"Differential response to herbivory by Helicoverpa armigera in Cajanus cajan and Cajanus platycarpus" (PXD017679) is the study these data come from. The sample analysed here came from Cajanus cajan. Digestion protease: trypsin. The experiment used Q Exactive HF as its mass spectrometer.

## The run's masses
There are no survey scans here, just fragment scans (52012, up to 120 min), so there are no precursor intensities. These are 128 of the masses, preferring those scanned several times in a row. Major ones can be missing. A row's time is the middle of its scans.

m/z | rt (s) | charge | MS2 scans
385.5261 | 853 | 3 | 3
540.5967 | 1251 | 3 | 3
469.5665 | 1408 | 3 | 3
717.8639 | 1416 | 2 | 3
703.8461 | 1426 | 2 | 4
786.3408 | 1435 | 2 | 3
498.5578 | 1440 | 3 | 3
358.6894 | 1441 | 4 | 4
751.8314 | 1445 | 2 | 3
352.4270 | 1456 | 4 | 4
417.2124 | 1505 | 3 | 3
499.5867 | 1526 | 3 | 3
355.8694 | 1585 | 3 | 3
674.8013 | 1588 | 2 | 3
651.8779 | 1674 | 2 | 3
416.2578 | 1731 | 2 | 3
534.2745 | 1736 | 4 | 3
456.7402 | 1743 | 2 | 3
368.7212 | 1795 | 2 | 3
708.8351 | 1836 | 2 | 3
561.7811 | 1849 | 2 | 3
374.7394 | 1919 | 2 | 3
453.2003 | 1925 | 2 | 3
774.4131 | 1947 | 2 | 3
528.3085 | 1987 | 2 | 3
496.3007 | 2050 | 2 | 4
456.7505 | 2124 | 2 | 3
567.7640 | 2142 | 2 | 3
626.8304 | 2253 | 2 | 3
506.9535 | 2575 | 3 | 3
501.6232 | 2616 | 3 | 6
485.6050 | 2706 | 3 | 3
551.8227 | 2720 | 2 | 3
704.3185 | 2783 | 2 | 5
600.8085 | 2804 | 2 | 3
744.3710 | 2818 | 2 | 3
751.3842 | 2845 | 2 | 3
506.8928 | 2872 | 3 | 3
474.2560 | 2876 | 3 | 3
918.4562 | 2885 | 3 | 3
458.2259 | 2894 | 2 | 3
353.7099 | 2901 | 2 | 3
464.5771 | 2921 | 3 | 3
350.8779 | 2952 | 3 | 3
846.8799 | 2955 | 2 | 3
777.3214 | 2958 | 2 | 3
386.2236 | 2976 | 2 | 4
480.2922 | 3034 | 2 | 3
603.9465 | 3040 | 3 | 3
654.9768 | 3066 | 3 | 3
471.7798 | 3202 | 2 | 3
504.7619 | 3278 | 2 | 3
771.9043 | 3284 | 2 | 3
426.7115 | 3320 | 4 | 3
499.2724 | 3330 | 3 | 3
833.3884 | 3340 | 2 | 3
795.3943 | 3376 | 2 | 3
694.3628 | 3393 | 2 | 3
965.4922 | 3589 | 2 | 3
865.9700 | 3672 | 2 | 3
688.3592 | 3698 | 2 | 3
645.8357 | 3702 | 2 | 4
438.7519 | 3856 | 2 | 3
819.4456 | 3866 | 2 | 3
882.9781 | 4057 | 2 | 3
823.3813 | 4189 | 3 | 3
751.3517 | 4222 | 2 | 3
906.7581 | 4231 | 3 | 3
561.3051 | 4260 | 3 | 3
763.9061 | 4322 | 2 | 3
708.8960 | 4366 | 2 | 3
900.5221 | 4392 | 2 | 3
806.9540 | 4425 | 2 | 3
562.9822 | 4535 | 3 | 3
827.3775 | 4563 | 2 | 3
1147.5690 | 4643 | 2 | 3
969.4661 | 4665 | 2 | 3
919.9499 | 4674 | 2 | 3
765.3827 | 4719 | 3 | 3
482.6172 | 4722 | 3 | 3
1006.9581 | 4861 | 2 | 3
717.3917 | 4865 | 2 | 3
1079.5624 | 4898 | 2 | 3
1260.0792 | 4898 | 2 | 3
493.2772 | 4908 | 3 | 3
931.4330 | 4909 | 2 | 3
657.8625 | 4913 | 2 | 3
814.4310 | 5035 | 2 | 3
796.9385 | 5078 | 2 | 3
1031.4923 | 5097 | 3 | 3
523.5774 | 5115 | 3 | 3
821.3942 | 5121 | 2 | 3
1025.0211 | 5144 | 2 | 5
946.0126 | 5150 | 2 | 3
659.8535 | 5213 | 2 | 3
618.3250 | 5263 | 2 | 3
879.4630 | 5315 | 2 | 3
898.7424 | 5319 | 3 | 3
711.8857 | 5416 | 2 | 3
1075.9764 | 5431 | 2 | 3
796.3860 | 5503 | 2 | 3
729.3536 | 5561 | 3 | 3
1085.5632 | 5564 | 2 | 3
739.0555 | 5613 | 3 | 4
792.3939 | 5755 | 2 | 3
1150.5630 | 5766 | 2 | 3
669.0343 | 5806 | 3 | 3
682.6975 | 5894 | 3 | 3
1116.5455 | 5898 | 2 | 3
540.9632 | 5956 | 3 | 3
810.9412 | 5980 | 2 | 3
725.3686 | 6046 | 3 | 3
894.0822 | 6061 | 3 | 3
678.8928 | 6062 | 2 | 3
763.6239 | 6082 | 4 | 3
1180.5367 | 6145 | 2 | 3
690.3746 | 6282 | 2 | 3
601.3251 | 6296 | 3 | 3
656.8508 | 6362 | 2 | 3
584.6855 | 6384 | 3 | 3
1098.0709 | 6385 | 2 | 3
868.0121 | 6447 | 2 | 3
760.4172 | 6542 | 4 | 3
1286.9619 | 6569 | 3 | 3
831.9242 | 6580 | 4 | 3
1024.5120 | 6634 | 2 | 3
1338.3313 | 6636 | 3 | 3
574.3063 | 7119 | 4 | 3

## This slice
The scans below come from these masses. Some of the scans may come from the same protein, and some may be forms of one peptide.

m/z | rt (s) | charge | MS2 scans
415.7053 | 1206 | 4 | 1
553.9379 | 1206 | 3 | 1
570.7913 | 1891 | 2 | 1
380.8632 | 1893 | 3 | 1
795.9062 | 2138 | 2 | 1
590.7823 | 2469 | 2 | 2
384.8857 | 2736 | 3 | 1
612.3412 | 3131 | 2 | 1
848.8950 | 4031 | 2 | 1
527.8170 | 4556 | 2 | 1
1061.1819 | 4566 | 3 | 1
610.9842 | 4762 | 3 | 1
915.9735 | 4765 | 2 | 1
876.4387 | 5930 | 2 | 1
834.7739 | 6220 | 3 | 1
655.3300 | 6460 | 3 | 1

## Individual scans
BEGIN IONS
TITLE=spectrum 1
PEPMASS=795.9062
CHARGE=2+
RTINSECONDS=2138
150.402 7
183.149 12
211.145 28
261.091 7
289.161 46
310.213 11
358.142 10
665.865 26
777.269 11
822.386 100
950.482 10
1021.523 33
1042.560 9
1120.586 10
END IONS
Assignment: MEPLVAKPHSPDNR (secure)
From: 3-isopropylmalate dehydratase (KK1_023173, A0A151T120)
Ions assigned: 183.149 is internal PL-CO | 211.145 is internal PL | 261.091 is b2 | 289.161 is y2 | 310.213 is internal PLV | 358.142 is b3 | 665.865 is y12^2 | 822.386 is y7 | 950.482 is y8 | 1021.523 is y9 | 1120.586 is y10

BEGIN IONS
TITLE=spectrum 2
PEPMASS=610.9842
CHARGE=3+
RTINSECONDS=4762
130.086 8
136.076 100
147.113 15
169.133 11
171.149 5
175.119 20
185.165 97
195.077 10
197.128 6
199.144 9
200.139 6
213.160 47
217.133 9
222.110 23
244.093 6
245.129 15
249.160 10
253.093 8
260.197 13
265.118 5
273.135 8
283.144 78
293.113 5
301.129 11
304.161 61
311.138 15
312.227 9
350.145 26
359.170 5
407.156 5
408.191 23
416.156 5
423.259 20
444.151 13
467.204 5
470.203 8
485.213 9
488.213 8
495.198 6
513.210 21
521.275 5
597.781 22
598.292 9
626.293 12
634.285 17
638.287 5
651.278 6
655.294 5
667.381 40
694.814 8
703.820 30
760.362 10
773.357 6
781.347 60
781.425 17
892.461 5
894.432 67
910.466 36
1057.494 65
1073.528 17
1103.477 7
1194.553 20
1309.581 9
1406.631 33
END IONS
Assignment: IVVIPDHYIFTNDER (secure)
From: 3-isopropylmalate dehydratase (KK1_023173, A0A151T120)
Ions assigned: 136.076 is Y immonium | 171.149 is internal VV-CO | 175.119 is y1 | 185.165 is a2 | 199.144 is internal VV | 213.160 is b2 | 253.093 is internal DH | 273.135 is internal HY-CO | 301.129 is internal HY | 304.161 is y2 | 312.227 is b3 | 350.145 is internal PDH | 416.156 is internal DHY | 513.210 is internal PDHY | 597.781 is y9^2 | 626.293 is internal PDHYI | 634.285 is y5 | 655.294 is y10^2 | 694.814 is y11-H2O^2 | 703.820 is y11^2 | 760.362 is y12^2 | 773.357 is internal PDHYIF | 781.347 is y6 | 894.432 is y7 | 1057.494 is y8 | 1194.553 is y9 | 1309.581 is y10 | 1406.631 is y11

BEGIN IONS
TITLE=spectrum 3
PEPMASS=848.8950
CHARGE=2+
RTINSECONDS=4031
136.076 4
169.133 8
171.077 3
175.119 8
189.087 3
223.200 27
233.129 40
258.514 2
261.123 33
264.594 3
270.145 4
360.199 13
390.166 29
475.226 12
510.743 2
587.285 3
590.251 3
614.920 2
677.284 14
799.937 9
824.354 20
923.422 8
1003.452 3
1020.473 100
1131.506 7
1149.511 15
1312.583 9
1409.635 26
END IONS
Assignment: TSVPYEPVFSDDNAR (secure)
From: 3-isopropylmalate dehydratase (KK1_023173, A0A151T120)
Ions assigned: 136.076 is Y immonium | 171.077 is b2-H2O | 175.119 is y1 | 189.087 is b2 | 233.129 is internal PY-CO | 261.123 is internal PY | 270.145 is b3-H2O | 360.199 is y3 | 390.166 is internal PYE | 475.226 is y4 | 510.743 is y9^2 | 590.251 is y5 | 677.284 is y6 | 824.354 is y7 | 923.422 is y8 | 1003.452 is y9-NH3 | 1020.473 is y9 | 1131.506 is y10-H2O | 1149.511 is y10 | 1312.583 is y11 | 1409.635 is y12

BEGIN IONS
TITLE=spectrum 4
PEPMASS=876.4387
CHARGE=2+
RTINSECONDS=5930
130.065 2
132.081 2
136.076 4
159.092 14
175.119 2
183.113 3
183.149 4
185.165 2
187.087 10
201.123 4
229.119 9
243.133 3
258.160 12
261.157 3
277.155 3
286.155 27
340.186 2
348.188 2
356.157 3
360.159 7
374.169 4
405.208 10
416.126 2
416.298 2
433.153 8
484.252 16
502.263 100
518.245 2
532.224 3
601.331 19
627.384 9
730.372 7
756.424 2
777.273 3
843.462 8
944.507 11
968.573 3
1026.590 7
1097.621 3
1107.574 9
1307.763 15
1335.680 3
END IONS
Assignment: VWMDLYTLEVPGSGGK (secure)
From: 3-isopropylmalate dehydratase (KK1_023173, A0A151T120)
Ions assigned: 136.076 is Y immonium | 159.092 is W immonium | 201.123 is internal DL-CO | 229.119 is internal DL | 243.133 is internal LE | 258.160 is a2 | 261.157 is y3 | 277.155 is internal LY | 286.155 is b2 | 348.188 is y4 | 356.157 is internal PGSGG | 360.159 is internal MDL | 405.208 is y5 | 433.153 is internal WMD | 484.252 is y6-H2O | 502.263 is y6 | 532.224 is b4 | 601.331 is y7 | 730.372 is y8 | 843.462 is y9 | 944.507 is y10 | 1107.574 is y11 | 1335.680 is y13

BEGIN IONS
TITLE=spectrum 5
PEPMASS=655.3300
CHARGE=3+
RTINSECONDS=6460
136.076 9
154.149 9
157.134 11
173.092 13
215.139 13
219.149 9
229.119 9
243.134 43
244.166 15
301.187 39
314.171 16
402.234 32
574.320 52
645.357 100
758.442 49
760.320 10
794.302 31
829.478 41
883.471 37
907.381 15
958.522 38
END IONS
Assignment: VFC(cam)EEELVEAIATATGPK (secure)
From: pyruvate decarboxylase (KK1_031692, A0A151RVV4)
Ions assigned: 173.092 is internal AT | 215.139 is internal EL-CO | 219.149 is a2 | 229.119 is internal VE | 243.134 is internal EL | 244.166 is y2 | 301.187 is y3 | 314.171 is internal EAI | 402.234 is y4 | 574.320 is y6 | 645.357 is y7 | 758.442 is y8 | 794.302 is b6 | 829.478 is y9 | 907.381 is b7 | 958.522 is y10

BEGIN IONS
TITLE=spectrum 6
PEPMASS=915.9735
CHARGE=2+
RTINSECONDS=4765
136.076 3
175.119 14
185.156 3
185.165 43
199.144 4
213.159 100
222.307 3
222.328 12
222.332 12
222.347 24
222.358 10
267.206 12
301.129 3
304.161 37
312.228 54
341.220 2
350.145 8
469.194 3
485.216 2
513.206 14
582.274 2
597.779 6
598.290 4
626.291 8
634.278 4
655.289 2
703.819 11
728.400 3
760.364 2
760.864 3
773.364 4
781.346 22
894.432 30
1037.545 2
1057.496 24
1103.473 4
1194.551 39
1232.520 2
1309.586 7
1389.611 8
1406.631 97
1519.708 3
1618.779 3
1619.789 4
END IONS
The same neutral mass as scan 2, in a different charge state and at about the same time. Recurring here: that scan's y8, y9, y9^2, y10, y10^2, y11, y11^2 and y12^2.
Assignment: IVVIPDHYIFTNDER (secure)
From: 3-isopropylmalate dehydratase (KK1_023173, A0A151T120)
Ions assigned: 136.076 is Y immonium | 175.119 is y1 | 185.165 is a2 | 199.144 is internal VV | 213.159 is b2 | 301.129 is internal HY | 304.161 is y2 | 312.228 is b3 | 350.145 is internal PDH | 513.206 is internal PDHY | 597.779 is y9^2 | 626.291 is internal PDHYI | 634.278 is y5 | 655.289 is y10^2 | 703.819 is y11^2 | 760.364 is y12^2 | 760.864 is y12^2 13C | 773.364 is internal PDHYIF | 781.346 is y6 | 894.432 is y7 | 1057.496 is y8 | 1194.551 is y9 | 1309.586 is y10 | 1389.611 is y11-NH3 | 1406.631 is y11 | 1519.708 is y12 | 1618.779 is y13 | 1619.789 is y13 13C

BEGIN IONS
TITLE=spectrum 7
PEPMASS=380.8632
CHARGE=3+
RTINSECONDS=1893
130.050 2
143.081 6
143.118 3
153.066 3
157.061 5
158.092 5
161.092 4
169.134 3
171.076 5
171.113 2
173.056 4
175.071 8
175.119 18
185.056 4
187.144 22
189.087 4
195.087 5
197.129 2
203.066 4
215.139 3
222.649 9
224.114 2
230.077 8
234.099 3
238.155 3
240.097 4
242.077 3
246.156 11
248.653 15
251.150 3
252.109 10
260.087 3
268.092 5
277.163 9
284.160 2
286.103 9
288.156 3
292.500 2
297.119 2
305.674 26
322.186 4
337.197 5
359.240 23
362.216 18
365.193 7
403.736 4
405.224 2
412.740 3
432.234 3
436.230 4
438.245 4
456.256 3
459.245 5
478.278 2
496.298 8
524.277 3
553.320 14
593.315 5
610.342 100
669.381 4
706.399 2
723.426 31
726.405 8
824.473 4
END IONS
Assignment: GGDSTLGGHLAR (secure)
From: pyruvate decarboxylase (KK1_031692, A0A151RVV4)
Ions assigned: 143.118 is internal LG-CO | 158.092 is y1-NH3 | 161.092 is internal ST-CO | 171.076 is internal ST-H2O | 171.113 is internal LG | 173.056 is internal GD | 175.071 is internal DS-CO | 175.119 is y1 | 185.056 is internal DS-H2O | 187.144 is internal TL-CO | 189.087 is internal ST | 195.087 is internal GH | 197.129 is internal TL-H2O | 203.066 is internal DS | 215.139 is internal TL | 230.077 is b3 | 242.077 is internal GDS-H2O | 246.156 is y2 | 248.653 is y4^2 | 251.150 is internal HL | 252.109 is internal GGH | 260.087 is internal GDS | 277.163 is y5^2 | 305.674 is y6^2 | 322.186 is internal HLA | 359.240 is y3 | 362.216 is y7^2 | 365.193 is internal LGGH | 403.736 is y8-H2O^2 | 412.740 is y8^2 | 456.256 is y9^2 | 496.298 is y4 | 553.320 is y5 | 593.315 is y6-NH3 | 610.342 is y6 | 706.399 is y7-NH3 | 723.426 is y7 | 824.473 is y8

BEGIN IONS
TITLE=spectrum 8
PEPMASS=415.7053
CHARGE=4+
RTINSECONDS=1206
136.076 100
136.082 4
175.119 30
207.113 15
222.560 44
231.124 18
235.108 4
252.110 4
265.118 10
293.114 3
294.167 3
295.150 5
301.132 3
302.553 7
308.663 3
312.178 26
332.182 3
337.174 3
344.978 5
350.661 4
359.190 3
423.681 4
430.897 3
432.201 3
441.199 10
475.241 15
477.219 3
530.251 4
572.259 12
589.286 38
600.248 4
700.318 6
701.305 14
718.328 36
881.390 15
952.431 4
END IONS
Assignment: LKHNNTAYENYHR (secure)
From: pyruvate decarboxylase (KK1_031692, A0A151RVV4)
Ions assigned: 136.076 is Y immonium | 175.119 is y1 | 207.113 is internal AY-CO | 235.108 is internal AY | 252.110 is internal HN | 265.118 is internal YE-CO | 293.114 is internal YE | 294.167 is y2-H2O | 295.150 is y4^2 | 301.132 is internal YH | 312.178 is y2 | 350.661 is y5-H2O^2 | 441.199 is y6^2 | 475.241 is y3 | 572.259 is y4-NH3 | 589.286 is y4 | 700.318 is y5-H2O | 701.305 is y5-NH3 | 718.328 is y5 | 881.390 is y6 | 952.431 is y7

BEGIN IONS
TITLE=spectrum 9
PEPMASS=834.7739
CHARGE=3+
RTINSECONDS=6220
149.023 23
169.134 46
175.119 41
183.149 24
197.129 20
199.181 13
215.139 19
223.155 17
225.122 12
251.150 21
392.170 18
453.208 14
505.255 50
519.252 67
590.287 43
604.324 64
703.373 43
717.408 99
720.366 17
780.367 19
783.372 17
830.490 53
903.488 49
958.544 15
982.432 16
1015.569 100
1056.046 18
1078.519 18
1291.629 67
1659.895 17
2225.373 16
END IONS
Assignment: ALGDLLHDENVGGPVGQILVIC(cam)GR (probable)
From: monogalactosyldiacylglycerol synthase (KK1_004966, A0A151TZF1)
Ions assigned: 169.134 is internal PV-CO | 175.119 is y1 | 197.129 is internal PV | 223.155 is internal LH-CO | 251.150 is internal LH | 392.170 is y3 | 505.255 is y4 | 604.324 is y5 | 717.408 is y6 | 830.490 is y7 | 958.544 is y8 | 1015.569 is y9 | 1078.519 is b10 | 1291.629 is b13

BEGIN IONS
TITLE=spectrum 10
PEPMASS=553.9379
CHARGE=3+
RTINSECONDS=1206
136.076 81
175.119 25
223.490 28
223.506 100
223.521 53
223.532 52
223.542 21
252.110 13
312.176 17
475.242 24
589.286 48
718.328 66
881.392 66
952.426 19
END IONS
Same neutral mass as scan 8, in a different charge state and at about the same time. The peaks in common include that scan's y1, y2, y3, y4, y5, y6 and y7.
Assignment: LKHNNTAYENYHR (secure)
From: pyruvate decarboxylase (KK1_031692, A0A151RVV4)
Ions assigned: 136.076 is Y immonium | 175.119 is y1 | 252.110 is internal HN | 312.176 is y2 | 475.242 is y3 | 589.286 is y4 | 718.328 is y5 | 881.392 is y6 | 952.426 is y7

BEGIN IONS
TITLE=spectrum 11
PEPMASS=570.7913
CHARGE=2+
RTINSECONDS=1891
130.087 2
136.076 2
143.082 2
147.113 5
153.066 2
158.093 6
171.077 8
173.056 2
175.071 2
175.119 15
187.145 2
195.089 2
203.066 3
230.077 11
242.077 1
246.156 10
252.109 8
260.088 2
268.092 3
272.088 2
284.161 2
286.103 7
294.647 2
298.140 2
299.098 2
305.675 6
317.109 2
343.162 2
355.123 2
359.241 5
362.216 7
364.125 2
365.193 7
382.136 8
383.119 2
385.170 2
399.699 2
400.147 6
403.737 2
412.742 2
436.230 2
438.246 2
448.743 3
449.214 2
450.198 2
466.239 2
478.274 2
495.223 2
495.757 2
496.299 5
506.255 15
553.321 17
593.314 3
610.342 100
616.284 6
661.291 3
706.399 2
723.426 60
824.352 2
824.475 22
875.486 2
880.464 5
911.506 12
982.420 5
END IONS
Same neutral mass as scan 7, at another charge and at about the same time. The peaks in common include that scan's y4, y5, y6, y6^2, y7, y7^2, y8 and y8^2.
Assignment: GGDSTLGGHLAR (secure)
From: pyruvate decarboxylase (KK1_031692, A0A151RVV4)
Ions assigned: 158.093 is y1-NH3 | 173.056 is internal GD | 175.071 is internal DS-CO | 175.119 is y1 | 195.089 is internal GH | 203.066 is internal DS | 230.077 is b3 | 242.077 is internal GDS-H2O | 246.156 is y2 | 252.109 is internal GGH | 260.088 is internal GDS | 299.098 is b4-H2O | 305.675 is y6^2 | 317.109 is b4 | 359.241 is y3 | 362.216 is y7^2 | 365.193 is internal LGGH | 400.147 is b5-H2O | 403.737 is y8-H2O^2 | 412.742 is y8^2 | 496.299 is y4 | 553.321 is y5 | 593.314 is y6-NH3 | 610.342 is y6 | 706.399 is y7-NH3 | 723.426 is y7 | 824.475 is y8 | 911.506 is y9

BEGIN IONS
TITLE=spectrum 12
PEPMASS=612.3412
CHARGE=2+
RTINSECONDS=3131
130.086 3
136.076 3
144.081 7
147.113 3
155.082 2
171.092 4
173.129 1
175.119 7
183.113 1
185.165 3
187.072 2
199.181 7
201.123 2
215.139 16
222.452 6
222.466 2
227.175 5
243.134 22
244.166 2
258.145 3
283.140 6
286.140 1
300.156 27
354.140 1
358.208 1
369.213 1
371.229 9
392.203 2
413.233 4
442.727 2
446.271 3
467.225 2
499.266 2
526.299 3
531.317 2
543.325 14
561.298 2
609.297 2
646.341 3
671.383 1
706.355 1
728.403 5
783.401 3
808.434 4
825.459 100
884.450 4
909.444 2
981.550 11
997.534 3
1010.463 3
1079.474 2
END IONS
Assignment: LEGVPGQPGLTR (secure)
From: Lachrymatory-factor synthase (KK1_035621, A0A151RKB4)
Ions assigned: 155.082 is internal PG | 175.119 is y1 | 187.072 is internal EG | 215.139 is a2 | 243.134 is b2 | 283.140 is internal PGQ | 286.140 is internal EGV | 300.156 is b3 | 369.213 is internal PGLT | 413.233 is y8^2 | 446.271 is y4 | 526.299 is y5-NH3 | 543.325 is y5 | 671.383 is y6 | 728.403 is y7 | 808.434 is y8-NH3 | 825.459 is y8 | 981.550 is y10
Likely co-fragmented peptide: LLLTHDIAAEK (2+), giving 147.113 is y1 | 227.175 is b2 | 531.317 is y5 | 646.341 is y6 | 783.401 is y7 | 884.450 is y8 | 997.534 is y9

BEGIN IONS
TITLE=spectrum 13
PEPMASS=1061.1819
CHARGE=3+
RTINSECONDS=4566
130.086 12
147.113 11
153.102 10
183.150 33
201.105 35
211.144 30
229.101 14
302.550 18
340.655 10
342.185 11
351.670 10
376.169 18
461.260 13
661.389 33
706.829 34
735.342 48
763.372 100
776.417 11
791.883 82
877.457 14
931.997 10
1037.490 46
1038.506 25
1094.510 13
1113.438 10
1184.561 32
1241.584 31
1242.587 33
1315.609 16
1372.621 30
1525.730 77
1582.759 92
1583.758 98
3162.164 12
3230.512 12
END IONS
Assignment: no peptide assigned

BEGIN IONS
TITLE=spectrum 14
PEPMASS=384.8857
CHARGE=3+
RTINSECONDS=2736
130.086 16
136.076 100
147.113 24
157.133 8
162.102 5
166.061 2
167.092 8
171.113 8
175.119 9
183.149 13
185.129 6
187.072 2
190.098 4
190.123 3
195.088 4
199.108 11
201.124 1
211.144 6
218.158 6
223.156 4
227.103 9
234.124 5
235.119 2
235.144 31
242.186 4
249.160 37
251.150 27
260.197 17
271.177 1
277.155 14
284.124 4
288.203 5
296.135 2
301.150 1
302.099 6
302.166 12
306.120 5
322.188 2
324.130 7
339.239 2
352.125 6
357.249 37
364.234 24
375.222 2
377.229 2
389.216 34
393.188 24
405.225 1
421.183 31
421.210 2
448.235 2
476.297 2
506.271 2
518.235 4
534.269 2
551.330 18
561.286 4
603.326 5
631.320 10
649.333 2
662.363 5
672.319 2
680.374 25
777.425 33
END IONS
Assignment: IYVPEGHPLK (secure)
From: pyruvate decarboxylase (KK1_031692, A0A151RVV4)
Ions assigned: 130.086 is y1-NH3 | 136.076 is Y immonium | 147.113 is y1 | 167.092 is internal GH-CO | 183.149 is internal PL-CO | 187.072 is internal EG | 195.088 is internal GH | 199.108 is internal PE-CO | 211.144 is internal PL | 227.103 is internal PE | 235.119 is internal HP | 242.186 is y2-H2O | 249.160 is a2 | 260.197 is y2 | 277.155 is b2 | 284.124 is internal PEG | 306.120 is internal EGH-H2O | 324.130 is internal EGH | 339.239 is y3-H2O | 357.249 is y3 | 389.216 is y7^2 | 405.225 is internal GHPL | 421.183 is internal PEGH | 476.297 is y4-H2O | 518.235 is internal PEGHP | 551.330 is y5 | 631.320 is internal PEGHPL | 662.363 is y6-H2O | 680.374 is y6 | 777.425 is y7

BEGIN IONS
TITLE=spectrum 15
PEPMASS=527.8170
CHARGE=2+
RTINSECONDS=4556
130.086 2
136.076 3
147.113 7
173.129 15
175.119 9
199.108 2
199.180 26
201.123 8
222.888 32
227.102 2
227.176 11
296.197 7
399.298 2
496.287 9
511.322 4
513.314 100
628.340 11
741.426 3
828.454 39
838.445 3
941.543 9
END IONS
Assignment: LLSIDPLQR (secure)
From: Lachrymatory-factor synthase (KK1_035621, A0A151RKB4)
Ions assigned: 173.129 is internal LS-CO | 175.119 is y1 | 199.180 is a2 | 201.123 is internal LS | 227.176 is b2 | 296.197 is b3-H2O | 496.287 is y4-NH3 | 513.314 is y4 | 628.340 is y5 | 741.426 is y6 | 828.454 is y7 | 941.543 is y8

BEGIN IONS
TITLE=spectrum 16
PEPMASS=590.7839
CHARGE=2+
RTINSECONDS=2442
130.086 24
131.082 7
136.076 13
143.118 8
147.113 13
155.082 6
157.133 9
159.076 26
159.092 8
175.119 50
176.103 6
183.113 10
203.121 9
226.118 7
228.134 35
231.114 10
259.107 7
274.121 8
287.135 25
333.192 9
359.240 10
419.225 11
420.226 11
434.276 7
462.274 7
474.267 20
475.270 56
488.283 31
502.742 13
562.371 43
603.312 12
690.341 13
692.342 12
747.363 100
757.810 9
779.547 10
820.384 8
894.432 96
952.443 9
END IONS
Assignment: TGQFGSDEAIR (secure)
From: Uncharacterized protein (KK1_018607, A0A151TAD1)
Ions assigned: 131.082 is a2 | 159.076 is b2 | 175.119 is y1 | 287.135 is b3 | 359.240 is y3 | 488.283 is y4 | 502.742 is y9-H2O^2 | 603.312 is y5 | 690.341 is y6 | 747.363 is y7 | 894.432 is y8

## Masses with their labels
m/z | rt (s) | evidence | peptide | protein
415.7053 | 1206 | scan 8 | LKHNNTAYENYHR | pyruvate decarboxylase (A0A151RVV4)
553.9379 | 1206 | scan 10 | LKHNNTAYENYHR | pyruvate decarboxylase (A0A151RVV4)
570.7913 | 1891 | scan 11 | GGDSTLGGHLAR | pyruvate decarboxylase (A0A151RVV4)
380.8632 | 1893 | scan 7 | GGDSTLGGHLAR | pyruvate decarboxylase (A0A151RVV4)
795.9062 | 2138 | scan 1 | MEPLVAKPHSPDNR | 3-isopropylmalate dehydratase (A0A151T120)
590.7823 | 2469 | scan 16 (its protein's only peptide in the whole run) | TGQFGSDEAIR | Uncharacterized protein (A0A151TAD1) (rests on one peptide)
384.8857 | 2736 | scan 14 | IYVPEGHPLK | pyruvate decarboxylase (A0A151RVV4)
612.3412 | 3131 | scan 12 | LEGVPGQPGLTR | Lachrymatory-factor synthase (A0A151RKB4)
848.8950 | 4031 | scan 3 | TSVPYEPVFSDDNAR | 3-isopropylmalate dehydratase (A0A151T120)
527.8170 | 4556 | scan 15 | LLSIDPLQR | Lachrymatory-factor synthase (A0A151RKB4)
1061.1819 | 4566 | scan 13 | not assigned | -
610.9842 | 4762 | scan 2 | IVVIPDHYIFTNDER | 3-isopropylmalate dehydratase (A0A151T120)
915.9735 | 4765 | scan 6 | IVVIPDHYIFTNDER | 3-isopropylmalate dehydratase (A0A151T120)
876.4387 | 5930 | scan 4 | VWMDLYTLEVPGSGGK | 3-isopropylmalate dehydratase (A0A151T120)
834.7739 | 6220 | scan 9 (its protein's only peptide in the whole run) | ALGDLLHDENVGGPVGQILVIC(cam)GR | monogalactosyldiacylglycerol synthase (A0A151TZF1) (rests on one peptide)
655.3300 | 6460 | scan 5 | VFC(cam)EEELVEAIATATGPK | pyruvate decarboxylase (A0A151RVV4)

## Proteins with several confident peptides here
- Scans 1, 2, 3, 4 and 6: 4 peptides of 3-isopropylmalate dehydratase (KK1_023173, A0A151T120). These scans cover residues 72-86, 241-255, 270-283 and 337-352 of its 434 residues.
- Scans 5, 7, 8, 10, 11 and 14: 4 peptides of pyruvate decarboxylase (KK1_031692, A0A151RVV4). These scans cover residues 38-49, 376-398 and 548-565 of its 603 residues.
- Scans 12 and 15: 2 peptides of Lachrymatory-factor synthase (KK1_035621, A0A151RKB4). These scans cover residues 48-59 and 76-84 of its 158 residues.